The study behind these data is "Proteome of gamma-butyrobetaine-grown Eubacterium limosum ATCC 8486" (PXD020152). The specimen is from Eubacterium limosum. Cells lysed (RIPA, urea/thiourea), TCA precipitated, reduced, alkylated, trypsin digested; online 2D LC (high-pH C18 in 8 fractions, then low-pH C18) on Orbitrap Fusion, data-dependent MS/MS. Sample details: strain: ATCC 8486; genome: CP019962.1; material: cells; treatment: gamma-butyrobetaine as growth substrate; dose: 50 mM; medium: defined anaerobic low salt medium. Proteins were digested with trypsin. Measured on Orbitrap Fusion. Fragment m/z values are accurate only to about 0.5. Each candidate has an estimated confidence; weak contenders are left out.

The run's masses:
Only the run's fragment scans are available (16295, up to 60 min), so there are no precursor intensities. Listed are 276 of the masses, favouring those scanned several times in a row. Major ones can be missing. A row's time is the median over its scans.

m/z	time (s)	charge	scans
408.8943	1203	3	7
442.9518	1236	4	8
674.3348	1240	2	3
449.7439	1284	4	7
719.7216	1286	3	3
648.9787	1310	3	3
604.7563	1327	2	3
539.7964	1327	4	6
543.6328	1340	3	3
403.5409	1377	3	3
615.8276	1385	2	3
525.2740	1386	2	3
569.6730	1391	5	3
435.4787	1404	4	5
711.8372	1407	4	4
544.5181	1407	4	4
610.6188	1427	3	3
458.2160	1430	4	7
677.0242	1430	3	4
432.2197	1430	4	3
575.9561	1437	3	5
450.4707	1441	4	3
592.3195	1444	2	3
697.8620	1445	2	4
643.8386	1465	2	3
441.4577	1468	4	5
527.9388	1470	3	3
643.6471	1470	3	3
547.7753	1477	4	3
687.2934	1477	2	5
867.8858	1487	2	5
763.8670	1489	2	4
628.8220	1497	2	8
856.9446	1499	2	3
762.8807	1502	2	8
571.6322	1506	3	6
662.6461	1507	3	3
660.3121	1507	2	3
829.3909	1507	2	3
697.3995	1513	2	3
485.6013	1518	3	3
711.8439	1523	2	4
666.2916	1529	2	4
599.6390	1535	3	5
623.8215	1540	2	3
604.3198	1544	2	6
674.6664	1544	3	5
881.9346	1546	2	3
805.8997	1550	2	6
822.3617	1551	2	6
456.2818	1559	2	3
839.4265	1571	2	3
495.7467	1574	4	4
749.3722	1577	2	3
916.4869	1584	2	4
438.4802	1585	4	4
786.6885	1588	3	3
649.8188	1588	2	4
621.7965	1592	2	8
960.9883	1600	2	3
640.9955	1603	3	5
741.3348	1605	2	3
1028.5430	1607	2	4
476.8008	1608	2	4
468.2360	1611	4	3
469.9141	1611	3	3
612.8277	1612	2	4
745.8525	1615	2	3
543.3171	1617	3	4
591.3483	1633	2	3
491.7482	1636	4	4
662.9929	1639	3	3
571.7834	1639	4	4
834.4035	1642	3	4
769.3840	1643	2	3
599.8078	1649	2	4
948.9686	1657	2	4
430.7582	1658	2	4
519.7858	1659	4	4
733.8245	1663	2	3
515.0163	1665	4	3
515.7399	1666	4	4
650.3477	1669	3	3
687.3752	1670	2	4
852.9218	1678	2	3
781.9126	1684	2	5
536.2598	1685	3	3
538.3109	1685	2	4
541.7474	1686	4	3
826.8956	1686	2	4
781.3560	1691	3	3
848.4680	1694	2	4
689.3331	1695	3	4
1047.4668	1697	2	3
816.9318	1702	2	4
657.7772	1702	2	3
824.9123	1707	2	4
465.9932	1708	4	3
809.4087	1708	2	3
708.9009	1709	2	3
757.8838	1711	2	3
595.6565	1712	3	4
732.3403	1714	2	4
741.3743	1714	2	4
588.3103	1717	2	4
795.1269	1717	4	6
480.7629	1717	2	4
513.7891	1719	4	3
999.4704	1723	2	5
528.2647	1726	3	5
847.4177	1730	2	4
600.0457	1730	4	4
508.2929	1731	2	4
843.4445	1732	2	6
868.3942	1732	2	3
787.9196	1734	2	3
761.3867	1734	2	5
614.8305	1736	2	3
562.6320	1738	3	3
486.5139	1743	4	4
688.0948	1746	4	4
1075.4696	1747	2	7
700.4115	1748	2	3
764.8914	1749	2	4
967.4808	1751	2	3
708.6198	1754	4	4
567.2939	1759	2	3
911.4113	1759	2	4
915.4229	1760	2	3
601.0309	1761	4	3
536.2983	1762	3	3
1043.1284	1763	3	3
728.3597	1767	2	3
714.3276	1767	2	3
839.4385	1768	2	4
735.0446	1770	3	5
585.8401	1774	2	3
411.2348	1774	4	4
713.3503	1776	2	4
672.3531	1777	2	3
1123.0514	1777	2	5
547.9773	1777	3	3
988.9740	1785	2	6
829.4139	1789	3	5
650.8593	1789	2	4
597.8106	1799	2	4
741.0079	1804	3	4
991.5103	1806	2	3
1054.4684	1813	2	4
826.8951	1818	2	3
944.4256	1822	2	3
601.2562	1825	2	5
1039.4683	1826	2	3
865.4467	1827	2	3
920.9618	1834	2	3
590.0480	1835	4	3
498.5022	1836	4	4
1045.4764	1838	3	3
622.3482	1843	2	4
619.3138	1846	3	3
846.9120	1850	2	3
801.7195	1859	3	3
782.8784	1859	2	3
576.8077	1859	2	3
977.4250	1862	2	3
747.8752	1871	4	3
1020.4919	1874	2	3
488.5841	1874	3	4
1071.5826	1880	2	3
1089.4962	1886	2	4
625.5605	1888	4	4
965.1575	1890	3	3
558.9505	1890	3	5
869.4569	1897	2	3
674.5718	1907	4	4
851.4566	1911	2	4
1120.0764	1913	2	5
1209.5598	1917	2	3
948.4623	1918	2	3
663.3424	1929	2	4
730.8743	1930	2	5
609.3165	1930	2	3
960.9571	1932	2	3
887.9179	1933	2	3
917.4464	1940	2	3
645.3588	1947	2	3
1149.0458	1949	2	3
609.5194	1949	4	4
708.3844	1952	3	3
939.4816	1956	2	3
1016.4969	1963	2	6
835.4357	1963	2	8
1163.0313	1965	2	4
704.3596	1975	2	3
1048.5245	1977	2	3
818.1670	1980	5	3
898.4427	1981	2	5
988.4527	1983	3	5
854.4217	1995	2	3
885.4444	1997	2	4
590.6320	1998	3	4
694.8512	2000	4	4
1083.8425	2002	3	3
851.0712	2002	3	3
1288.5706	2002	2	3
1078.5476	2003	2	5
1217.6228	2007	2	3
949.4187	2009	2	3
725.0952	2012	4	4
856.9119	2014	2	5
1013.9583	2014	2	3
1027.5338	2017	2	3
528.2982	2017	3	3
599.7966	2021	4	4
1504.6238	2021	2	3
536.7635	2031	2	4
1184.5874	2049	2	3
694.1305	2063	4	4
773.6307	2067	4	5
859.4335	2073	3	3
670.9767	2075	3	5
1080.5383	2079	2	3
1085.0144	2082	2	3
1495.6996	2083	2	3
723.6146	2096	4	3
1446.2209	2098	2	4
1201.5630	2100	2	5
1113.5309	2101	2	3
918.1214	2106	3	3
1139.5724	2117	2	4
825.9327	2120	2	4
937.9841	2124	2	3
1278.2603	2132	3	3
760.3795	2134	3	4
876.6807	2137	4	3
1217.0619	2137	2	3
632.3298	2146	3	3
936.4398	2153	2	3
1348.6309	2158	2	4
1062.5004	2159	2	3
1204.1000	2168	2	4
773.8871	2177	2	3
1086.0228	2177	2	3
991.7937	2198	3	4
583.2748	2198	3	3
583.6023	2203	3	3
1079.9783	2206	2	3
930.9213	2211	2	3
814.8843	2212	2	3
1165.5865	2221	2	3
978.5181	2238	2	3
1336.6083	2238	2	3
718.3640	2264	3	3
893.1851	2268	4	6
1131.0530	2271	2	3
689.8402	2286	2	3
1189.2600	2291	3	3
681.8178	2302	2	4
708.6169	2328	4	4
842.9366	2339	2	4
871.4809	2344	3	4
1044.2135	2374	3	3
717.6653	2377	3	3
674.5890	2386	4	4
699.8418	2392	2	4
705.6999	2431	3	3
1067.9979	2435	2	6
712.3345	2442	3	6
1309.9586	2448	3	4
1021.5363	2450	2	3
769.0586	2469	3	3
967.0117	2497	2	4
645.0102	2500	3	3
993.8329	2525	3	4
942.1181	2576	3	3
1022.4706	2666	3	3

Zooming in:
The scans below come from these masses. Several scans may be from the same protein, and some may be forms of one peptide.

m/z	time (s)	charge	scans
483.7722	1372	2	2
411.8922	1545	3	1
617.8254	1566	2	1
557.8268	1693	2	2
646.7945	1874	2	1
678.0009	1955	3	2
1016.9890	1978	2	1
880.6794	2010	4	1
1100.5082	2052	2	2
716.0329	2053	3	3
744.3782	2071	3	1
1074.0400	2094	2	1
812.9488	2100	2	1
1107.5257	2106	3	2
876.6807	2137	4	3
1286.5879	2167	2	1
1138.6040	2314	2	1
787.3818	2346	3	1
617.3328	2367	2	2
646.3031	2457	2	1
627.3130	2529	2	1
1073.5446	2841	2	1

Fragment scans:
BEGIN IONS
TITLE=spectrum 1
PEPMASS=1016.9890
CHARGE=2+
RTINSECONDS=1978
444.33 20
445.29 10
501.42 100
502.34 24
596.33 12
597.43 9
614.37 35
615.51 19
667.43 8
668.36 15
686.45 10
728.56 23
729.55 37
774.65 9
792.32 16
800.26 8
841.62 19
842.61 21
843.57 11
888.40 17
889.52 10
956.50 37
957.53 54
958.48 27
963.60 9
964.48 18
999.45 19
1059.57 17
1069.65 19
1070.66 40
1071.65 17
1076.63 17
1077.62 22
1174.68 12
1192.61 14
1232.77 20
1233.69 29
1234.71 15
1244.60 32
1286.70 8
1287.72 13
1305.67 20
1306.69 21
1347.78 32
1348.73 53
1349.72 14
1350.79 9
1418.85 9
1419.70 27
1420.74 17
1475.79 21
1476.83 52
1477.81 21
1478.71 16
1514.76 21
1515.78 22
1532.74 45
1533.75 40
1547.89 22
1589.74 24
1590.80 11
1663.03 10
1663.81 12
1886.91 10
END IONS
What each peak is: nothing assigned
Ranked matches: no confident match

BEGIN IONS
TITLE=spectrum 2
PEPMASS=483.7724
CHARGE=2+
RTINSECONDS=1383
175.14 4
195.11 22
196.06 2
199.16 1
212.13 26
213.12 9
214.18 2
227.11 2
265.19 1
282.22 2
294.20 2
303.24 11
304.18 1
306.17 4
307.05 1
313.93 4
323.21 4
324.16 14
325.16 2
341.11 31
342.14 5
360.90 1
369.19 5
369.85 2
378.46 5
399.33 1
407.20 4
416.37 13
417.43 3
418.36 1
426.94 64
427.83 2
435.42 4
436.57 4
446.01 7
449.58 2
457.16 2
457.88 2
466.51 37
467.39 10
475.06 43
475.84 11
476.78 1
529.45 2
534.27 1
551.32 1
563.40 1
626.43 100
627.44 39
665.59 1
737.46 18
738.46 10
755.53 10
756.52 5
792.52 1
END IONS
What each peak is: [(175.14, "y_1 +R"), (303.24, "y_2 +Q"), (416.37, "y_3 +L"), (529.45, "y_4 +I"), (626.43, "y_5 +P"), (313.93, "y_5^2"), (755.53, "y_6 +E"), (378.46, "y_6^2"), (426.94, "y_7^2 +P"), (212.13, "b_2 +NP"), (341.11, "b_3 +E"), (551.32, "b_5 +PI"), (737.46, "y_6-H2O"), (195.11, "b_2-NH3"), (323.21, "b_3-H2O"), (324.16, "b_3-NH3"), (475.06, "p-H2O^2"), (417.43, "y_3 iso1"), (627.44, "y_5 iso1"), (756.52, "y_6 iso1")]
Ranked matches:
  NPEPILQR, probability 99%
Source protein: Carbon monoxide dehydrogenase (acsE, A0A0U3EME7)

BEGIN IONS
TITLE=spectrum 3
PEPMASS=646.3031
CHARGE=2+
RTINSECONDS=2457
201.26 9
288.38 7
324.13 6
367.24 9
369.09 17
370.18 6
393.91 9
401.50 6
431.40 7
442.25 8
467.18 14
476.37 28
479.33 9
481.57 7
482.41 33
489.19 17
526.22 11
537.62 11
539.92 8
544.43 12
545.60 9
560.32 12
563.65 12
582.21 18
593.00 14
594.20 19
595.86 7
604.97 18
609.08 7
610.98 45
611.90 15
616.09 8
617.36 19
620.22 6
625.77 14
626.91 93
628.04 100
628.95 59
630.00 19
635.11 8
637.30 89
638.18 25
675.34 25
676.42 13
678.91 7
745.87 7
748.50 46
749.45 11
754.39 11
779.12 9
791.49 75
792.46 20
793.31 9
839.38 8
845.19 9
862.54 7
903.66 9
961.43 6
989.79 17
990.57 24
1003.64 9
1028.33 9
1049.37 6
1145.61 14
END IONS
What each peak is: [(489.19, "y_4"), (617.36, "y_5 +Q"), (748.50, "y_6 +M"), (990.57, "y_8 +EL"), (560.32, "y_9^2 +E"), (544.43, "b_5"), (675.34, "b_6 +M"), (1145.61, "b_10"), (526.22, "b_5-H2O"), (1028.33, "b_9-H2O"), (961.43, "a_8"), (637.30, "p-H2O^2"), (676.42, "b_6 iso1"), (749.45, "y_6 iso1")]
Ranked matches:
  DGEELMQWGVK, probability 99%
Source protein: Carbon monoxide dehydrogenase (acsE, A0A0U3EME7)

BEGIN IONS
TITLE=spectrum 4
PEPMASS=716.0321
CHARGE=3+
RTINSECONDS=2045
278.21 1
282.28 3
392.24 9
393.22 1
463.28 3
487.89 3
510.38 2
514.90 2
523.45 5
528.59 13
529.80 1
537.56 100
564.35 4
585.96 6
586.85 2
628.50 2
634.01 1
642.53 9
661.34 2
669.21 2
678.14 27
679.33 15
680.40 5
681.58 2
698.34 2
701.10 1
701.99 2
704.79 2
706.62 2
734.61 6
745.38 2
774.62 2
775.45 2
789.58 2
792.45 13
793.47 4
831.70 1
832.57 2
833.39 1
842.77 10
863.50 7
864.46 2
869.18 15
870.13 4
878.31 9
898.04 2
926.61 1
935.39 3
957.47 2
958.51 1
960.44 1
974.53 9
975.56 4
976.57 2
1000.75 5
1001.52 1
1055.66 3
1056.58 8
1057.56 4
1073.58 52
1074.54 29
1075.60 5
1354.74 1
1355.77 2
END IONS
What each peak is: [(392.24, "y_3 +NMK"), (463.28, "y_4 +A"), (564.35, "y_5 +T"), (679.33, "y_6 +D"), (792.45, "y_7 +L"), (863.50, "y_8 +A"), (745.38, "b_6"), (974.53, "b_8 +DN"), (585.96, "b_10^2 +VP"), (642.53, "b_11^2 +L"), (1354.74, "b_12 +A"), (678.14, "b_12^2"), (734.61, "b_13^2 +L"), (842.77, "b_15^2 +DT"), (878.31, "b_16^2 +A"), (1000.75, "b_18^2 +NM"), (661.34, "y_6-H2O"), (869.18, "b_16-H2O^2"), (528.59, "b_9-H2O^2 or y_10-H2O^2"), (537.56, "y_10^2 or b_9^2"), (1056.58, "y_10-NH3 or b_9-NH3"), (1073.58, "y_10 or b_9"), (393.22, "y_3 iso1"), (680.40, "y_6 iso1"), (793.47, "y_7 iso1"), (864.46, "y_8 iso1"), (975.56, "b_8 iso1")]
Ranked matches:
  LLQENFDNVPLALDTANMK, probability 99%
Source protein: Carbon monoxide dehydrogenase (acsE, A0A0U3EME7)

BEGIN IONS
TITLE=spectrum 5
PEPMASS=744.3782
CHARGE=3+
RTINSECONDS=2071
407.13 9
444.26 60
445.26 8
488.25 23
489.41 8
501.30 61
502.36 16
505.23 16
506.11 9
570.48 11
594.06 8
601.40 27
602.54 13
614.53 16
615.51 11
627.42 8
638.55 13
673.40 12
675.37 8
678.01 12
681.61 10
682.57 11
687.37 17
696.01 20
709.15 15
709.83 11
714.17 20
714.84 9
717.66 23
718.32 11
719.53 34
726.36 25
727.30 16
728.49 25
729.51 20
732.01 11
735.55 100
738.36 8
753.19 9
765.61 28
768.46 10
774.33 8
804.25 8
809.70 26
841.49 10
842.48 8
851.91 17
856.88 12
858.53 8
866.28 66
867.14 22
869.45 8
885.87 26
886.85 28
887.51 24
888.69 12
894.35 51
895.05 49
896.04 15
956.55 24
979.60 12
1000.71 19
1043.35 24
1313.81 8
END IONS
What each peak is: [(444.26, "y_4"), (501.30, "y_5 +G"), (614.53, "y_6 +I"), (728.49, "y_7 +N"), (841.49, "y_8 +L"), (956.55, "y_9 +D"), (709.83, "y_13^2"), (774.33, "y_15^2 +AG"), (570.48, "b_5"), (638.55, "b_12^2"), (696.01, "b_13^2 +D"), (809.70, "b_15^2 +LN"), (866.28, "b_16^2 +I"), (894.35, "b_17^2 +G"), (1043.35, "b_20^2 +PAE"), (445.26, "y_4 iso1"), (502.36, "y_5 iso1")]
Ranked matches:
  AKEQLDAGADYLDLNIGPAEK, probability 99%
Source protein: Carbon monoxide dehydrogenase (acsE, A0A0U3EME7)

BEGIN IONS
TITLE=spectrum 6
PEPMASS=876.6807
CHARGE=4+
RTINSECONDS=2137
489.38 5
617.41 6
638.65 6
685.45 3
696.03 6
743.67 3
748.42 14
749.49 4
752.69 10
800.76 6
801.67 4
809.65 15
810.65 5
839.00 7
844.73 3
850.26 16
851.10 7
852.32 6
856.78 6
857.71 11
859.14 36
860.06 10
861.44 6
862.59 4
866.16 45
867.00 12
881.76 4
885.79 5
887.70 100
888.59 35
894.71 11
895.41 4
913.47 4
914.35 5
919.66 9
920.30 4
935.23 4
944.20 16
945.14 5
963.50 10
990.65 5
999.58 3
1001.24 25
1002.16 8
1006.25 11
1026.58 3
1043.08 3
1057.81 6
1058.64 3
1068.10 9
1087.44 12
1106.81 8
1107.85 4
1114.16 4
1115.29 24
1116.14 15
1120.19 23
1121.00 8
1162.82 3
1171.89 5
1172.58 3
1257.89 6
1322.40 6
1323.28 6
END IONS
Against scan 5, the neutral mass is about 1272.58 Da heavier. Shared peaks include scan 5's b_15^2, b_16^2, b_17^2 and b_20^2.
What each peak is: [(489.38, "y_4"), (617.41, "y_5 +Q"), (748.42, "y_6 +M"), (861.44, "y_7 +L"), (990.65, "y_8 +E"), (859.14, "y_15^2"), (887.70, "y_16^2 +G"), (944.20, "y_17^2 +I"), (1001.24, "y_18^2 +N"), (1057.81, "y_19^2 +L"), (1115.29, "y_20^2 +D"), (685.45, "b_6"), (999.58, "b_10"), (752.69, "b_14^2"), (809.65, "b_15^2 +N"), (866.16, "b_16^2 +I"), (894.71, "b_17^2 +G"), (1043.08, "b_20^2 +PAE"), (919.66, "b_26^3"), (963.50, "b_27^3 +M"), (1006.25, "b_28^3 +Q"), (1068.10, "b_29^3 +W"), (1120.19, "b_31^3 +GV"), (749.49, "y_6 iso1"), (862.59, "y_7 iso1")]
Ranked matches:
  AKEQLDAGADYLDLNIGPAEKDGEELMQWGVK, probability 99%
Source protein: Carbon monoxide dehydrogenase (acsE, A0A0U3EME7)

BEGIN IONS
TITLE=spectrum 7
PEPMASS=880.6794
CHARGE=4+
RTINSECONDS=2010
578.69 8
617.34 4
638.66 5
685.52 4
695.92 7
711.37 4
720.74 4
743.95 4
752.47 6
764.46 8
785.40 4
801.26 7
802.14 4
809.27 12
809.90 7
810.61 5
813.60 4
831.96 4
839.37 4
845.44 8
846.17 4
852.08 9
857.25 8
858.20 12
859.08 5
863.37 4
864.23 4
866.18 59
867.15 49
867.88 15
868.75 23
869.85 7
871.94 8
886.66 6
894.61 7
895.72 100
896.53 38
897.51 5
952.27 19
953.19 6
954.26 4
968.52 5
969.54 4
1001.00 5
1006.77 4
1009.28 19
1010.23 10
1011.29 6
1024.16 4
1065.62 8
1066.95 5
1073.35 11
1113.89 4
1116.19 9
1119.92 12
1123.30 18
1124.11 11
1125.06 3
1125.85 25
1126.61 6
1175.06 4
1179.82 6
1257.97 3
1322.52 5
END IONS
Against scan 6, this peptide measures about 15.99 Da heavier. Recurring here: scan 6's b_16^2, b_17^2 and y_5. Moved by the same mass, divided by the ion's charge: scan 6's b_29^3 to 1073.35, y_6 to 764.46, y_16^2 to 895.72, y_17^2 to 952.27, y_18^2 to 1009.28.
What each peak is: [(617.34, "y_5"), (764.46, "y_6 +M[Oxidation]"), (895.72, "y_16^2"), (952.27, "y_17^2 +I"), (1009.28, "y_18^2 +N"), (1065.62, "y_19^2 +L"), (1123.30, "y_20^2 +D"), (1179.82, "y_21^2 +L"), (866.18, "b_16^2"), (894.61, "b_17^2 +G"), (1073.35, "b_29^3")]
Ranked matches:
  AKEQLDAGADYLDLNIGPAEKDGEELM[Oxidation]QWGVK, probability 99%
Source protein: Carbon monoxide dehydrogenase (acsE, A0A0U3EME7)

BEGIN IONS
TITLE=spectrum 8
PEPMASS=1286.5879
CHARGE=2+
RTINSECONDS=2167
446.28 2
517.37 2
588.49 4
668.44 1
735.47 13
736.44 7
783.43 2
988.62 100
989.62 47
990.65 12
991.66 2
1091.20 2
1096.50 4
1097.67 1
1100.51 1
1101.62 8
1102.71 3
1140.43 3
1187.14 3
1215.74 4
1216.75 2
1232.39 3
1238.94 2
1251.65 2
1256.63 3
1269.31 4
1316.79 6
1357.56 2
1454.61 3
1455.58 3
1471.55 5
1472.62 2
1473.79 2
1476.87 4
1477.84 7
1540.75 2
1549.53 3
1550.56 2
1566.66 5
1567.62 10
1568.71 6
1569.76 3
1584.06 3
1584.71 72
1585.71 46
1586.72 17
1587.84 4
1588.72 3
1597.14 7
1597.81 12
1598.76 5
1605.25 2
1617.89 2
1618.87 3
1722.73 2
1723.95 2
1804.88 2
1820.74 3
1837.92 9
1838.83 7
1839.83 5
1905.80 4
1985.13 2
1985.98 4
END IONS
What each peak is: [(446.28, "y_4"), (517.37, "y_5 +A"), (735.47, "y_7 +FA"), (988.62, "y_10 +PGV"), (1101.62, "y_11 +I"), (1215.74, "y_12 +N"), (1316.79, "y_13 +T"), (1476.87, "y_14 +C[Carbamidomethyl]"), (1091.20, "y_20^2"), (1096.50, "b_9"), (1256.63, "b_10 +C[Carbamidomethyl]"), (1357.56, "b_11 +T"), (1471.55, "b_12 +N"), (1584.71, "b_13 +I"), (1837.92, "b_16 +PGV"), (1454.61, "b_12-NH3"), (1566.66, "b_13-H2O"), (1567.62, "b_13-NH3"), (1820.74, "b_16-NH3"), (736.44, "y_7 iso1"), (989.62, "y_10 iso1"), (1097.67, "b_9 iso1"), (1102.71, "y_11 iso1"), (1216.75, "y_12 iso1"), (1455.58, "b_12-NH3 iso1"), (1472.62, "b_12 iso1"), (1568.71, "b_13-NH3 iso1"), (1585.71, "b_13 iso1"), (1838.83, "b_16 iso1")]
Ranked matches:
  DYLITDEDMC[Carbamidomethyl]TNIPGVFAAGDVR, probability 99%
Source protein: Thioredoxin reductase (trxB_3, A0A6N3BGQ9)

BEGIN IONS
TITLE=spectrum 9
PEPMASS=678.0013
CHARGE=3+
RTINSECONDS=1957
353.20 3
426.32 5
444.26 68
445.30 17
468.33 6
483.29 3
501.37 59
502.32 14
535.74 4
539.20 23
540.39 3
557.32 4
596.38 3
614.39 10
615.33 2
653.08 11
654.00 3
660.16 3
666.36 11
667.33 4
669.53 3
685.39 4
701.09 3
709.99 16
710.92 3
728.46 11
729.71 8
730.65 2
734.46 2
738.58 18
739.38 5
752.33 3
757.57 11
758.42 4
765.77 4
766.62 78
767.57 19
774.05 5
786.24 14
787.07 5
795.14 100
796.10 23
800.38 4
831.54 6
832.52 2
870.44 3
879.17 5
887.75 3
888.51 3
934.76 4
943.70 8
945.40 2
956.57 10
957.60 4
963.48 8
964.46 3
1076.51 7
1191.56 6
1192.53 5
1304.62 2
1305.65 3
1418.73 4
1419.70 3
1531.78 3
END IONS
Compared with scan 5, this peptide measures about 199.13 Da lighter. Shared peaks include scan 5's y_4, y_5, y_6, y_7, y_9 and y_15^2. Moved by the same mass, divided by the ion's charge: scan 5's b_16^2 to 766.62 (b_14^2 here), b_17^2 to 795.14 (b_15^2 here).
What each peak is: [(444.26, "y_4"), (501.37, "y_5 +G"), (614.39, "y_6 +I"), (728.46, "y_7 +N"), (956.57, "y_9 +DL"), (738.58, "y_14^2"), (774.05, "y_15^2 +A"), (831.54, "y_16^2 +D"), (557.32, "b_5"), (685.39, "b_7 +GA"), (800.38, "b_8 +D"), (963.48, "b_9 +Y"), (1076.51, "b_10 +L"), (1191.56, "b_11 +D"), (1304.62, "b_12 +L"), (653.08, "b_12^2"), (1531.78, "b_14 +NI"), (766.62, "b_14^2"), (795.14, "b_15^2 +G"), (426.32, "y_4-H2O"), (483.29, "y_5-H2O"), (353.20, "b_3-H2O"), (468.33, "b_4-H2O"), (757.57, "b_14-H2O^2"), (539.20, "b_10^2 or b_5-H2O"), (709.99, "b_13^2 or y_13^2"), (445.30, "y_4 iso1"), (502.32, "y_5 iso1"), (615.33, "y_6 iso1"), (957.60, "y_9 iso1"), (964.46, "b_9 iso1"), (1192.53, "b_11 iso1")]
Ranked matches:
  EQLDAGADYLDLNIGPAEK, probability 99%
Source protein: Carbon monoxide dehydrogenase (acsE, A0A0U3EME7)

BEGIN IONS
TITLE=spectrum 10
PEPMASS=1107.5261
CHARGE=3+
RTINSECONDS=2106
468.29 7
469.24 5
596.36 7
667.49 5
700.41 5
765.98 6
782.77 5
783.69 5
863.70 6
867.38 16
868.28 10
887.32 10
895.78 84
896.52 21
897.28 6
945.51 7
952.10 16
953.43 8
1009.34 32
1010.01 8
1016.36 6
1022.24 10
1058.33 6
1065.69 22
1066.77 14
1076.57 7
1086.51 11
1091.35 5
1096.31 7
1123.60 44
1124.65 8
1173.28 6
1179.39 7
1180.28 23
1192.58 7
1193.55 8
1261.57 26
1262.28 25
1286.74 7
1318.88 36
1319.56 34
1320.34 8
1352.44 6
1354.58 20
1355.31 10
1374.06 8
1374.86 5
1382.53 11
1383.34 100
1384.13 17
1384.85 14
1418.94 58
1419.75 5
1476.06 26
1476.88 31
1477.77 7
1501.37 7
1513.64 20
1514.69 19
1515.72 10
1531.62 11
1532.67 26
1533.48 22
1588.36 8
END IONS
Against scan 7, the neutral mass is about 199.13 Da lighter. Shared peaks include that scan's y_16^2, y_17^2, y_18^2 and y_19^2.
What each peak is: [(1192.58, "y_10"), (867.38, "y_15^2"), (895.78, "y_16^2 +G"), (952.10, "y_17^2 +I"), (1009.34, "y_18^2 +N"), (1065.69, "y_19^2 +L"), (1261.57, "y_22^2 +YLD"), (1318.88, "y_23^2 +D"), (1354.58, "y_24^2 +A"), (1382.53, "y_25^2 +G"), (1476.06, "y_27^2 +DA"), (1532.67, "y_28^2 +L"), (1022.24, "y_28^3"), (1076.57, "b_10"), (1531.62, "b_14"), (468.29, "b_4-H2O"), (945.51, "b_9-H2O"), (1286.74, "b_12-H2O"), (1513.64, "b_14-H2O"), (1514.69, "b_14-H2O iso1")]
Ranked matches:
  EQLDAGADYLDLNIGPAEKDGEELM[Oxidation]QWGVK, probability 98%
Source protein: Carbon monoxide dehydrogenase (acsE, A0A0U3EME7)

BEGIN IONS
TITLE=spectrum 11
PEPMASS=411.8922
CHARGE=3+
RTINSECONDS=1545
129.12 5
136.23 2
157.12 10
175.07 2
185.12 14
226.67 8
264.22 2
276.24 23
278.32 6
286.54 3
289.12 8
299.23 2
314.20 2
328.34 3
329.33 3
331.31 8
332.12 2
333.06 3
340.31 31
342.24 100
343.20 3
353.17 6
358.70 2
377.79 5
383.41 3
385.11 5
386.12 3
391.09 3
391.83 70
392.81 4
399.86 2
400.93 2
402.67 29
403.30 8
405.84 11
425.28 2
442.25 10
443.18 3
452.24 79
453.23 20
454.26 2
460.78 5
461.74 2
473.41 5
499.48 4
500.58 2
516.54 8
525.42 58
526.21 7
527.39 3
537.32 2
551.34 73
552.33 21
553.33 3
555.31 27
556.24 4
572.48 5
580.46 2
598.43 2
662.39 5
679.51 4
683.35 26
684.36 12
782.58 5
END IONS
What each peak is: [(175.07, "y_1 +R"), (289.12, "y_2 +N"), (452.24, "y_3 +Y"), (226.67, "y_3^2"), (551.34, "y_4 +V"), (276.24, "y_4^2"), (340.31, "y_5^2 +Q"), (425.28, "y_7^2 +GI"), (460.78, "y_8^2 +A"), (525.42, "y_9^2 +E"), (185.12, "b_2 +AI"), (314.20, "b_3 +E"), (385.11, "b_4 +A"), (442.25, "b_5 +G"), (555.31, "b_6 +I"), (683.35, "b_7 +Q"), (342.24, "b_7^2"), (782.58, "b_8 +V"), (391.83, "b_8^2"), (537.32, "b_6-H2O"), (157.12, "a_2 or y_1-H2O"), (405.84, "p-H2O^3"), (443.18, "b_5 iso1"), (453.23, "y_3 iso1"), (552.33, "y_4 iso1"), (556.24, "b_6 iso1"), (684.36, "b_7 iso1")]
Ranked matches:
  AIEAGIQVYNR, probability 99%
Source protein: Carbon monoxide dehydrogenase (acsE, A0A0U3EME7)

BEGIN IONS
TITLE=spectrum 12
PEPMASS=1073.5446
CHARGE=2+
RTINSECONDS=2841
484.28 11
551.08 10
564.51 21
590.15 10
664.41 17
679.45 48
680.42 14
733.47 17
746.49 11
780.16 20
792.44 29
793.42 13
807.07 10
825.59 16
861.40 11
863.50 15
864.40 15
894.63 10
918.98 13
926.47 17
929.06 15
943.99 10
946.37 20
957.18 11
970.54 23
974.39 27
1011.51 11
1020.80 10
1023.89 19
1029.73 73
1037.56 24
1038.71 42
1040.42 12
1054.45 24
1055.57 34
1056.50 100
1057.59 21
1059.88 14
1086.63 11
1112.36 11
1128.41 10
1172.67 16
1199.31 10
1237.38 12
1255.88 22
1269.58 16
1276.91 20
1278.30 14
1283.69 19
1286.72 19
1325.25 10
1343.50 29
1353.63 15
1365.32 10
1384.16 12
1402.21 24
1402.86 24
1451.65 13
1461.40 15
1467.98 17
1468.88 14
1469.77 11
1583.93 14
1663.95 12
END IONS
Same neutral mass as scan 4, at another charge, but 13 min later. The peaks in common include that scan's b_8, y_5, y_6, y_7 and y_8.
What each peak is: [(564.51, "y_5"), (679.45, "y_6 +D"), (792.44, "y_7 +L"), (863.50, "y_8 +A"), (1172.67, "y_11 +VPL"), (1286.72, "y_12 +N"), (484.28, "b_4"), (974.39, "b_8"), (1283.69, "b_11 +VPL"), (1467.98, "b_13 +AL"), (1055.57, "b_9-H2O"), (946.37, "a_8"), (1056.50, "b_9-NH3 or y_10-NH3"), (680.42, "y_6 iso1"), (793.42, "y_7 iso1"), (1468.88, "b_13 iso1")]
Ranked matches:
  LLQENFDNVPLALDTANMK, probability 90%
Source protein: Carbon monoxide dehydrogenase (acsE, A0A0U3EME7)

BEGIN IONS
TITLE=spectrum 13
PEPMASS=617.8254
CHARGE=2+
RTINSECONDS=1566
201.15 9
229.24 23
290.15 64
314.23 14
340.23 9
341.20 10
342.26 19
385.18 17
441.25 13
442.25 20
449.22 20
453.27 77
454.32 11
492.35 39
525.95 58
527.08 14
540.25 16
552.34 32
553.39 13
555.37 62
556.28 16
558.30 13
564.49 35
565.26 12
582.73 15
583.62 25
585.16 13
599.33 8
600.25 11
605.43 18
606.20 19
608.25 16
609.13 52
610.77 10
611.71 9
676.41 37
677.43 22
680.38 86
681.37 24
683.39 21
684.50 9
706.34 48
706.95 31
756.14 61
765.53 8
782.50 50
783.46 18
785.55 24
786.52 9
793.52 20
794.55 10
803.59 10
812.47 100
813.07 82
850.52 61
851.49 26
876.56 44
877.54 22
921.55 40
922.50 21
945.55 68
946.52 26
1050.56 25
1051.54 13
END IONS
Against scan 11, this peptide measures about 0.98 Da heavier. Shared peaks include that scan's b_3, b_4, b_5, b_6, b_7 and b_8.
What each peak is: [(290.15, "y_2 +N[Deamidated]R"), (453.27, "y_3 +Y"), (552.34, "y_4 +V"), (680.38, "y_5 +Q"), (793.52, "y_6 +I"), (850.52, "y_7 +G"), (921.55, "y_8 +A"), (1050.56, "y_9 +E"), (525.95, "y_9^2"), (314.23, "b_3 +AIE"), (385.18, "b_4 +A"), (442.25, "b_5 +G"), (555.37, "b_6 +I"), (683.39, "b_7 +Q"), (782.50, "b_8 +V"), (945.55, "b_9 +Y"), (765.53, "b_8-NH3"), (609.13, "p-H2O^2"), (454.32, "y_3 iso1"), (553.39, "y_4 iso1"), (556.28, "b_6 iso1"), (681.37, "y_5 iso1"), (684.50, "b_7 iso1"), (783.46, "b_8 iso1"), (794.55, "y_6 iso1"), (851.49, "y_7 iso1"), (922.50, "y_8 iso1"), (946.52, "b_9 iso1"), (1051.54, "y_9 iso1")]
Ranked matches:
  AIEAGIQVYN[Deamidated]R, probability 98%
Source protein: Carbon monoxide dehydrogenase (acsE, A0A0U3EME7)

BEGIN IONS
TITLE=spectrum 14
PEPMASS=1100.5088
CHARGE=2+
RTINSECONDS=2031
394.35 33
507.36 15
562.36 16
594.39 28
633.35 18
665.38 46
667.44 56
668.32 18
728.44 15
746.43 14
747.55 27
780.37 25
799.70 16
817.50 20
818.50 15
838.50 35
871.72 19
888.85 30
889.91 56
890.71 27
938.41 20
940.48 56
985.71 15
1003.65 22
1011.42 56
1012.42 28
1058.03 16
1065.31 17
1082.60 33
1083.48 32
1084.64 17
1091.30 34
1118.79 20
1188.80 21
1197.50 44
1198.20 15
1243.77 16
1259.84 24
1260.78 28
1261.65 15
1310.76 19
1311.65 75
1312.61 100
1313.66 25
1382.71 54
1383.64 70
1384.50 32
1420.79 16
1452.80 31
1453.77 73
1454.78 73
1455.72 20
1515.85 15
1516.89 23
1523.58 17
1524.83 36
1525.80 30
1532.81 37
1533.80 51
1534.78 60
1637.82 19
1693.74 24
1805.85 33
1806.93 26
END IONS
What each peak is: [(394.35, "y_3 +C[Carbamidomethyl]SK"), (507.36, "y_4 +L"), (667.44, "y_5 +C[Carbamidomethyl]"), (780.37, "y_6 +I"), (940.48, "y_7 +C[Carbamidomethyl]"), (1011.42, "y_8 +A"), (1082.60, "y_9 +A"), (1197.50, "y_10 +D"), (1312.61, "y_11 +N[Deamidated]"), (1383.64, "y_12 +A"), (1454.78, "y_13 +A"), (562.36, "b_5"), (746.43, "b_7 +LA"), (817.50, "b_8 +A"), (1003.65, "b_10 +AN[Deamidated]"), (1118.79, "b_11 +D"), (1260.78, "b_13 +AA"), (1420.79, "b_14 +C[Carbamidomethyl]"), (1533.80, "b_15 +I"), (1693.74, "b_16 +C[Carbamidomethyl]"), (728.44, "b_7-H2O"), (799.70, "b_8-H2O"), (985.71, "b_10-H2O"), (1243.77, "b_13-NH3"), (1515.85, "b_15-H2O"), (1516.89, "b_15-NH3"), (1091.30, "p-H2O^2"), (668.32, "y_5 iso1"), (1012.42, "y_8 iso1"), (1261.65, "b_13 iso1"), (1313.66, "y_11 iso1"), (1384.50, "y_12 iso1"), (1455.72, "y_13 iso1"), (1534.78, "b_15 iso1")]
Ranked matches:
  IGYLDLAAAN[Deamidated]DAAC[Carbamidomethyl]IC[Carbamidomethyl]LC[Carbamidomethyl]SK, probability 95%
Source protein: Carbon monoxide dehydrogenase (acsE, A0A0U3EME7)

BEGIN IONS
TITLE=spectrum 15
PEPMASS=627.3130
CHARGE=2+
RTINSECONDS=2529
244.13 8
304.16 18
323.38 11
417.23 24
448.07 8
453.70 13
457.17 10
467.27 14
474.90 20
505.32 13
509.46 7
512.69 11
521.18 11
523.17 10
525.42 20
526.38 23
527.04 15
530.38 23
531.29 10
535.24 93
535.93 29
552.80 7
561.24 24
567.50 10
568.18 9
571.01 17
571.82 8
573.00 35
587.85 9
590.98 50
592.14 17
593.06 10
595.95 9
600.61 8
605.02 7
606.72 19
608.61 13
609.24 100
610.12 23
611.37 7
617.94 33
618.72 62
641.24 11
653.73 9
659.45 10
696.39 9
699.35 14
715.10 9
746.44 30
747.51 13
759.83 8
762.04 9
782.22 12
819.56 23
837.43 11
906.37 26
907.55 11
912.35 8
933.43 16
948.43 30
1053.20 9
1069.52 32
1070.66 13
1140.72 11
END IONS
What each peak is: [(304.16, "y_2 +ER"), (417.23, "y_3 +L"), (530.38, "y_4 +L"), (659.45, "y_5 +E"), (746.44, "y_6 +S"), (906.37, "y_7 +C[Carbamidomethyl]"), (453.70, "y_7^2"), (1069.52, "y_8 +Y"), (535.24, "y_8^2"), (571.01, "y_9^2 +A"), (837.43, "b_7"), (618.72, "p-H2O^2"), (531.29, "y_4 iso1"), (747.51, "y_6 iso1"), (907.55, "y_7 iso1"), (1070.66, "y_8 iso1")]
Ranked matches:
  IAYC[Carbamidomethyl]SELLER, probability 99%
Source protein: Carbon monoxide dehydrogenase (acsE, A0A0U3EME7)

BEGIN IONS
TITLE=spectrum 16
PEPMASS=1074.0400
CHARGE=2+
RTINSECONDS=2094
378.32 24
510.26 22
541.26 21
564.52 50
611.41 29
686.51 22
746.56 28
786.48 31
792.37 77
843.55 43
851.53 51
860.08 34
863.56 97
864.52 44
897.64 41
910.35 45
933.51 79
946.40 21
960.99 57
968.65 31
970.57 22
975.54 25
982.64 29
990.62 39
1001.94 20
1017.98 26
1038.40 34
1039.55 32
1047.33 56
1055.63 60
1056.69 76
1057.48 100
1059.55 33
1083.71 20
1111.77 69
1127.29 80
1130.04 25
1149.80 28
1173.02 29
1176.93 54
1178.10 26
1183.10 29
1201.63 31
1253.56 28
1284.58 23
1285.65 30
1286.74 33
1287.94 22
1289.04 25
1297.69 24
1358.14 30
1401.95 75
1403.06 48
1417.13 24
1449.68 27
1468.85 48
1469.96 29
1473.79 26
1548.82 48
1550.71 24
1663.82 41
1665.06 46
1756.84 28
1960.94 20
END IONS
Against scan 12, this peptide measures about 0.99 Da heavier. Shared peaks include scan 12's y_5, y_7, y_8 and y_12.
What each peak is: [(564.52, "y_5"), (792.37, "y_7 +LD"), (863.56, "y_8 +A"), (1286.74, "y_12"), (1401.95, "y_13 +D"), (1548.82, "y_14 +F"), (1663.82, "y_15 +N[Deamidated]"), (960.99, "y_17^2 +QE"), (1017.98, "y_18^2 +L"), (746.56, "b_6"), (975.54, "b_8 +DN"), (1284.58, "b_11 +VPL"), (1468.85, "b_13 +AL"), (843.55, "b_7-H2O"), (864.52, "y_8 iso1"), (1403.06, "y_13 iso1"), (1469.96, "b_13 iso1")]
Ranked matches:
  LLQEN[Deamidated]FDNVPLALDTANMK, probability 85%
  LLQENFDN[Deamidated]VPLALDTANMK, probability 5%
  LLQ[Deamidated]ENFDNVPLALDTANMK, probability 5%
The doubt is over which residue is modified.
Source protein: Carbon monoxide dehydrogenase (acsE, A0A0U3EME7)

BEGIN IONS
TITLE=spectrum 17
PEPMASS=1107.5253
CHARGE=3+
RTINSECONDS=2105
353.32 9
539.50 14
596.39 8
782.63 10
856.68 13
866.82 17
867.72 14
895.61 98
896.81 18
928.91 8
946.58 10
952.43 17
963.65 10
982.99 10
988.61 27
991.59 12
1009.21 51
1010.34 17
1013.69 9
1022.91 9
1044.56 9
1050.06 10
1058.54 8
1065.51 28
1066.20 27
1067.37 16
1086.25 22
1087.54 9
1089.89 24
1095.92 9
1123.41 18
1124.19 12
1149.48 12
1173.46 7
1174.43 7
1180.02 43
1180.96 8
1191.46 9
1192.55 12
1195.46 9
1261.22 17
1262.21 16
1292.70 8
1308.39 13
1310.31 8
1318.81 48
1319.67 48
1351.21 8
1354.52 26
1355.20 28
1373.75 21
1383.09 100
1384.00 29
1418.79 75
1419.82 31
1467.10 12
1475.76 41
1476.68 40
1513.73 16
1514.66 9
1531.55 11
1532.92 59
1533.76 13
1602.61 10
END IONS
Same precursor as scan 10 and at about the same time. The peaks in common include that scan's y_10, y_16^2, y_17^2, y_18^2, y_22^2, y_23^2, y_24^2 and y_27^2.
What each peak is: [(1192.55, "y_10"), (866.82, "y_15^2"), (895.61, "y_16^2 +G"), (952.43, "y_17^2 +I"), (1009.21, "y_18^2 +N"), (1123.41, "y_20^2 +DL"), (1180.02, "y_21^2 +L"), (1261.22, "y_22^2 +Y"), (1318.81, "y_23^2 +D"), (1354.52, "y_24^2 +A"), (1383.09, "y_25^2 +G"), (1475.76, "y_27^2 +DA"), (1191.46, "b_11"), (1531.55, "b_14 +LNI"), (1373.75, "y_25-H2O^2"), (353.32, "b_3-H2O"), (1058.54, "b_10-H2O"), (1173.46, "b_11-H2O"), (1513.73, "b_14-H2O"), (596.39, "b_6-H2O or b_11^2"), (1514.66, "b_14-H2O iso1")]
Ranked matches:
  EQLDAGADYLDLNIGPAEKDGEELM[Oxidation]QWGVK, probability 90%
Source protein: Carbon monoxide dehydrogenase (acsE, A0A0U3EME7)

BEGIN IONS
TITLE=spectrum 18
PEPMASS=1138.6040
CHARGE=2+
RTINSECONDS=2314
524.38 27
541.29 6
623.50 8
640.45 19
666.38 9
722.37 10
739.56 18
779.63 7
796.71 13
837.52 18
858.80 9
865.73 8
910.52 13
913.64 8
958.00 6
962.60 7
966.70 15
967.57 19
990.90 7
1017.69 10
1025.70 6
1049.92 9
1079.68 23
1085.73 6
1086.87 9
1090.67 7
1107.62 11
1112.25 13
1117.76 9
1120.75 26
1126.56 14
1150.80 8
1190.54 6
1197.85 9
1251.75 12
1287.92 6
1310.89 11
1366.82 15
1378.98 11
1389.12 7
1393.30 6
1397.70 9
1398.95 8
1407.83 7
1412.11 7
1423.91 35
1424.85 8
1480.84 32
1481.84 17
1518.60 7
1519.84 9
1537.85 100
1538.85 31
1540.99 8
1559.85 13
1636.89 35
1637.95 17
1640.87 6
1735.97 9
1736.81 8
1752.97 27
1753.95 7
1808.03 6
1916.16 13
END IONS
What each peak is: [(837.52, "y_7"), (966.70, "y_8 +E"), (1079.68, "y_9 +I"), (1150.80, "y_10 +A"), (1251.75, "y_11 +T"), (1366.82, "y_12 +D"), (1423.91, "y_13 +G"), (1480.84, "y_14 +G"), (1537.85, "y_15 +G"), (1636.89, "y_16 +V"), (1735.97, "y_17 +V"), (541.29, "b_5"), (640.45, "b_6 +V"), (739.56, "b_7 +V"), (796.71, "b_8 +G"), (910.52, "b_10 +GG"), (1025.70, "b_11 +D"), (1126.56, "b_12 +T"), (1310.89, "b_14 +AI"), (1752.97, "b_18"), (1916.16, "b_19 +Y"), (1519.84, "y_15-H2O"), (623.50, "b_6-NH3"), (722.37, "b_7-NH3"), (779.63, "b_8-NH3"), (524.38, "y_4 or b_5-NH3"), (1424.85, "y_13 iso1"), (1481.84, "y_14 iso1"), (1538.85, "y_15 iso1"), (1637.95, "y_16 iso1"), (1736.81, "y_17 iso1"), (1753.95, "b_18 iso1")]
Ranked matches:
  NLEIAVVGGGDTAIEEAIYLTK, probability 99%
Source protein: Thioredoxin reductase (trxB_3, A0A6N3BGQ9)

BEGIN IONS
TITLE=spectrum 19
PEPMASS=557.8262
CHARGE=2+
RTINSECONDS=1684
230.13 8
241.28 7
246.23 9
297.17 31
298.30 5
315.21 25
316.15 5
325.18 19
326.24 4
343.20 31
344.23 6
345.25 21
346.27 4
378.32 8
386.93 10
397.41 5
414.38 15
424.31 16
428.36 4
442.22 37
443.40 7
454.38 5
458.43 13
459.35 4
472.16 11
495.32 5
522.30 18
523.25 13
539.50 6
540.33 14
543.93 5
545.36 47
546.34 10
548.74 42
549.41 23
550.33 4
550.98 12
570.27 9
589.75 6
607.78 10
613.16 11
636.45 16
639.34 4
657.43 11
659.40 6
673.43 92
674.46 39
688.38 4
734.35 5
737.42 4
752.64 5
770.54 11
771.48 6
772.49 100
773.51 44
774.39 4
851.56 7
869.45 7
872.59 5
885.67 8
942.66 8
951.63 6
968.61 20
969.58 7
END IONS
What each peak is: [(246.23, "y_2 +VK"), (345.25, "y_3 +V"), (458.43, "y_4 +I"), (545.36, "y_5 +S"), (673.43, "y_6 +Q"), (772.49, "y_7 +V"), (386.93, "y_7^2"), (885.67, "y_8 +L"), (942.66, "y_9 +G"), (472.16, "y_9^2"), (230.13, "b_3 +GDG"), (343.20, "b_4 +L"), (442.22, "b_5 +V"), (570.27, "b_6 +Q"), (657.43, "b_7 +S"), (770.54, "b_8 +I"), (869.45, "b_9 +V"), (968.61, "b_10 +V"), (325.18, "b_4-H2O"), (424.31, "b_5-H2O"), (639.34, "b_7-H2O"), (851.56, "b_9-H2O"), (951.63, "b_10-NH3"), (315.21, "a_4"), (548.74, "p-H2O^2"), (459.35, "y_4 iso1"), (546.34, "y_5 iso1"), (674.46, "y_6 iso1"), (771.48, "b_8 iso1"), (773.51, "y_7 iso1"), (969.58, "b_10 iso1")]
Ranked matches:
  GDGLVQSIVVK, probability 99%
Source protein: Thioredoxin reductase (trxB_3, A0A6N3BGQ9)

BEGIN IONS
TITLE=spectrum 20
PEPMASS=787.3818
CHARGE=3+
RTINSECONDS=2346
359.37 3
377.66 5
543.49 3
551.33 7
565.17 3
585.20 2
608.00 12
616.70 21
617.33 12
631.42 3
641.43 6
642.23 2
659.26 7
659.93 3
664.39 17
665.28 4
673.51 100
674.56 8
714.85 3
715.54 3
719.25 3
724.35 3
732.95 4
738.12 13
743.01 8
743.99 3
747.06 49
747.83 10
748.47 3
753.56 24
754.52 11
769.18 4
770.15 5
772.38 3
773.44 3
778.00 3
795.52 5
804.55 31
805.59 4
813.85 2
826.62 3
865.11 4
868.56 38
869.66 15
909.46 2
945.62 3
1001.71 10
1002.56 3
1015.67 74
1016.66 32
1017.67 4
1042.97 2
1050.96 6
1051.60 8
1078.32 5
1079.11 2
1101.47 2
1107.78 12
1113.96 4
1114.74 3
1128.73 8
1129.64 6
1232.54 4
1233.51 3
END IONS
What each peak is: [(359.37, "y_3 +VIK"), (543.49, "y_5 +AL"), (753.56, "y_7 +PL"), (868.56, "y_8 +D"), (1015.67, "y_9 +F"), (1128.73, "y_10 +L"), (659.26, "b_6"), (1101.47, "b_10"), (551.33, "b_10^2"), (1232.54, "b_11 +M"), (616.70, "b_11^2"), (673.51, "b_12^2 +L"), (747.06, "b_13^2 +F"), (804.55, "b_14^2 +D"), (909.46, "b_16^2 +PL"), (1001.71, "b_18^2 +AL"), (1050.96, "b_19^2 +V"), (1107.78, "b_20^2 +I"), (608.00, "b_11-H2O^2"), (664.39, "b_12-H2O^2"), (738.12, "b_13-H2O^2 or y_13^2"), (754.52, "y_7 iso1"), (869.66, "y_8 iso1"), (1016.66, "y_9 iso1"), (1129.64, "y_10 iso1"), (1233.51, "b_11 iso1")]
Ranked matches:
  GM[Oxidation]EHGMEPTDMLFDPLALVIK, probability 85%
  GMEHGM[Oxidation]EPTDMLFDPLALVIK, probability 15%
The doubt is over which residue is modified.
Source protein: Carbon monoxide dehydrogenase (acsE, A0A0U3EME7)

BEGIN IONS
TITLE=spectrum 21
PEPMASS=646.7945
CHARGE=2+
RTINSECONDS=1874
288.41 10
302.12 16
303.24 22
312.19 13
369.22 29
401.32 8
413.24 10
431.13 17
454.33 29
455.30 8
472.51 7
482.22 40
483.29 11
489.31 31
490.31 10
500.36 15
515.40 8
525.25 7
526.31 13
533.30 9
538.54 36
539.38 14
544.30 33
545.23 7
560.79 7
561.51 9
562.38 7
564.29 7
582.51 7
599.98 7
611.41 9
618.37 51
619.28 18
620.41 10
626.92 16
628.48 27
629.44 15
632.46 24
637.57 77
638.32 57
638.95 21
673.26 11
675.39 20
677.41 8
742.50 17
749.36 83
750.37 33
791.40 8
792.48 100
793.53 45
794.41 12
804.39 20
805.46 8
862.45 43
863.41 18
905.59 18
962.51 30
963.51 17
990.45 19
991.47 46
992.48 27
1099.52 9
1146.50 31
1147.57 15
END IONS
Compared with scan 3, the neutral mass is about 0.98 Da heavier. Shared peaks include scan 3's b_5, b_6, y_4 and y_9^2.
What each peak is: [(303.24, "y_3 +GVK"), (489.31, "y_4 +W"), (618.37, "y_5 +Q[Deamidated]"), (749.36, "y_6 +M"), (862.45, "y_7 +L"), (991.47, "y_8 +E"), (560.79, "y_9^2 +E"), (302.12, "b_3 +DGE"), (431.13, "b_4 +E"), (544.30, "b_5 +L"), (675.39, "b_6 +M"), (804.39, "b_7 +Q[Deamidated]"), (990.45, "b_8 +W"), (1146.50, "b_10 +GV"), (413.24, "b_4-H2O"), (526.31, "b_5-H2O"), (637.57, "p-H2O^2"), (490.31, "y_4 iso1"), (545.23, "b_5 iso1"), (619.28, "y_5 iso1"), (750.37, "y_6 iso1"), (805.46, "b_7 iso1"), (863.41, "y_7 iso1"), (992.48, "y_8 iso1"), (1147.57, "b_10 iso1")]
Ranked matches:
  DGEELMQ[Deamidated]WGVK, probability 99%
Source protein: Carbon monoxide dehydrogenase (acsE, A0A0U3EME7)

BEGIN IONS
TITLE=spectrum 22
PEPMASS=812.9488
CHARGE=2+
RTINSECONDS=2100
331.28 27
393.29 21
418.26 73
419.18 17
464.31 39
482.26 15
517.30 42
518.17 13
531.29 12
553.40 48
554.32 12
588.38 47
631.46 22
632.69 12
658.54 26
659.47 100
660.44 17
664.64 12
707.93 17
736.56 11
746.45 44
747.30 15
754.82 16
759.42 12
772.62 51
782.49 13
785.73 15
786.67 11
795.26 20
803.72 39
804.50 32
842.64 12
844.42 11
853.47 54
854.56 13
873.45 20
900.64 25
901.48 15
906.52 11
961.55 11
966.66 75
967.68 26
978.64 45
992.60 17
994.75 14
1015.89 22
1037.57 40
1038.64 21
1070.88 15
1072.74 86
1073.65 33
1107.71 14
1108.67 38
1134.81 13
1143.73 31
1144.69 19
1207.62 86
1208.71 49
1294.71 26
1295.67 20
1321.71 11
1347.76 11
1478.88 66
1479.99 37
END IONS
What each peak is: [(331.28, "y_3 +AIK"), (418.26, "y_4 +S"), (517.30, "y_5 +V"), (588.38, "y_6 +A"), (659.47, "y_7 +A"), (772.62, "y_8 +I"), (900.64, "y_10 +GA"), (1072.74, "y_12 +GD"), (1143.73, "y_13 +A"), (658.54, "y_15^2 +TA"), (707.93, "y_16^2 +V"), (482.26, "b_5"), (553.40, "b_6 +A"), (782.49, "b_9 +GDG"), (853.47, "b_10 +A"), (966.66, "b_11 +I"), (1037.57, "b_12 +A"), (1108.67, "b_13 +A"), (1207.62, "b_14 +V"), (1294.71, "b_15 +S"), (1478.88, "b_17 +AI"), (393.29, "b_4-H2O"), (464.31, "b_5-H2O"), (1347.76, "b_16-H2O"), (803.72, "p-H2O^2"), (419.18, "y_4 iso1"), (518.17, "y_5 iso1"), (554.32, "b_6 iso1"), (660.44, "y_7 iso1"), (854.56, "b_10 iso1"), (901.48, "y_10 iso1"), (967.68, "b_11 iso1"), (1038.64, "b_12 iso1"), (1073.65, "y_12 iso1"), (1144.69, "y_13 iso1"), (1208.71, "b_14 iso1"), (1295.67, "b_15 iso1"), (1479.99, "b_17 iso1")]
Ranked matches:
  [Gln->pyro-Glu]-QVVTAAGDGAIAAVSAIK, probability 99%
Source protein: Thioredoxin reductase (trxB_3, A0A6N3BGQ9)

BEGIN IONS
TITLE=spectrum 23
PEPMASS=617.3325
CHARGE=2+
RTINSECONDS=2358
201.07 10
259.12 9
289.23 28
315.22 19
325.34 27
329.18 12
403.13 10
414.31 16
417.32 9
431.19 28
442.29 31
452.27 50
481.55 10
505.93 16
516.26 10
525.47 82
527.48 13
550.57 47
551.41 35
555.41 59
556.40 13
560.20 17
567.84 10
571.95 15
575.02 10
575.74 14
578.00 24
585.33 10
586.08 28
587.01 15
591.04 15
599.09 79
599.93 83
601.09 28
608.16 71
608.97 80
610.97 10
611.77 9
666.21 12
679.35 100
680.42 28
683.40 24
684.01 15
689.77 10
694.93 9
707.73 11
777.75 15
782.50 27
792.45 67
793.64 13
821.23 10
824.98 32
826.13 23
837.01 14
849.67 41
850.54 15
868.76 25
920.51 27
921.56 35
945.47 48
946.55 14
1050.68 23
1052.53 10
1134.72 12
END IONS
The same neutral mass as scan 11, at another charge, but 14 min later. Recurring here: that scan's b_5, b_6, b_7, b_8, y_2, y_3 and y_9^2.
What each peak is: [(289.23, "y_2 +NR"), (452.27, "y_3 +Y"), (679.35, "y_5 +QV"), (792.45, "y_6 +I"), (849.67, "y_7 +G"), (920.51, "y_8 +A"), (525.47, "y_9^2 +E"), (442.29, "b_5"), (555.41, "b_6 +I"), (683.40, "b_7 +Q"), (782.50, "b_8 +V"), (945.47, "b_9 +Y"), (414.31, "a_5"), (608.16, "p-H2O^2"), (556.40, "b_6 iso1"), (680.42, "y_5 iso1"), (793.64, "y_6 iso1"), (850.54, "y_7 iso1"), (946.55, "b_9 iso1")]
Ranked matches:
  AIEAGIQVYNR, probability 99%
Source protein: Carbon monoxide dehydrogenase (acsE, A0A0U3EME7)

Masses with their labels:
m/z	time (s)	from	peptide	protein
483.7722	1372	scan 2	NPEPILQR	acsE
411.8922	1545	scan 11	AIEAGIQVYNR	acsE
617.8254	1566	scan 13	AIEAGIQVYN[Deamidated]R	acsE
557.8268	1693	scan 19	GDGLVQSIVVK	Thioredoxin reductase (A0A6N3BGQ9)
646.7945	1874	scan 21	DGEELMQ[Deamidated]WGVK	acsE
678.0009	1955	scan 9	EQLDAGADYLDLNIGPAEK	acsE
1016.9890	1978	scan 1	unlabelled	-
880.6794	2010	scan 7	AKEQLDAGADYLDLNIGPAEKDGEELM[Oxidation]QWGVK	acsE
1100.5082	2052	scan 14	IGYLDLAAAN[Deamidated]DAAC[Carbamidomethyl]IC[Carbamidomethyl]LC[Carbamidomethyl]SK	acsE
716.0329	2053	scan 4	LLQENFDNVPLALDTANMK	acsE
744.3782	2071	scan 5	AKEQLDAGADYLDLNIGPAEK	acsE
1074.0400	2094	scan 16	LLQEN[Deamidated]FDNVPLALDTANMK (site uncertain)	acsE
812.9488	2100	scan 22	[Gln->pyro-Glu]-QVVTAAGDGAIAAVSAIK	Thioredoxin reductase (A0A6N3BGQ9)
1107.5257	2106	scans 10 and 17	EQLDAGADYLDLNIGPAEKDGEELM[Oxidation]QWGVK	acsE
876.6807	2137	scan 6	AKEQLDAGADYLDLNIGPAEKDGEELMQWGVK	acsE
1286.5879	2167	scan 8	DYLITDEDMC[Carbamidomethyl]TNIPGVFAAGDVR	Thioredoxin reductase (A0A6N3BGQ9)
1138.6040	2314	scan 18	NLEIAVVGGGDTAIEEAIYLTK	Thioredoxin reductase (A0A6N3BGQ9)
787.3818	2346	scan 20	GM[Oxidation]EHGMEPTDMLFDPLALVIK (site uncertain)	acsE
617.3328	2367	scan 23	AIEAGIQVYNR	acsE
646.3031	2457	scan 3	DGEELMQWGVK	acsE
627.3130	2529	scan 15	IAYC[Carbamidomethyl]SELLER	acsE
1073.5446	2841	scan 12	LLQENFDNVPLALDTANMK	acsE

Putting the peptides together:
- Scans 2, 3, 4, 5, 6, 7, 9, 10, 11, 12, 13, 14, 15, 16, 17, 20, 21 and 23: 11 peptides of Carbon monoxide dehydrogenase (acsE, A0A0U3EME7). These scans cover residues 26-95, 111-130 and 141-171 of its 261 residues.
- Scans 8, 18, 19 and 22: 4 peptides of Thioredoxin reductase (trxB_3, A0A6N3BGQ9). These scans cover residues 142-163, 206-216, 254-276 and 282-299 of its 310 residues.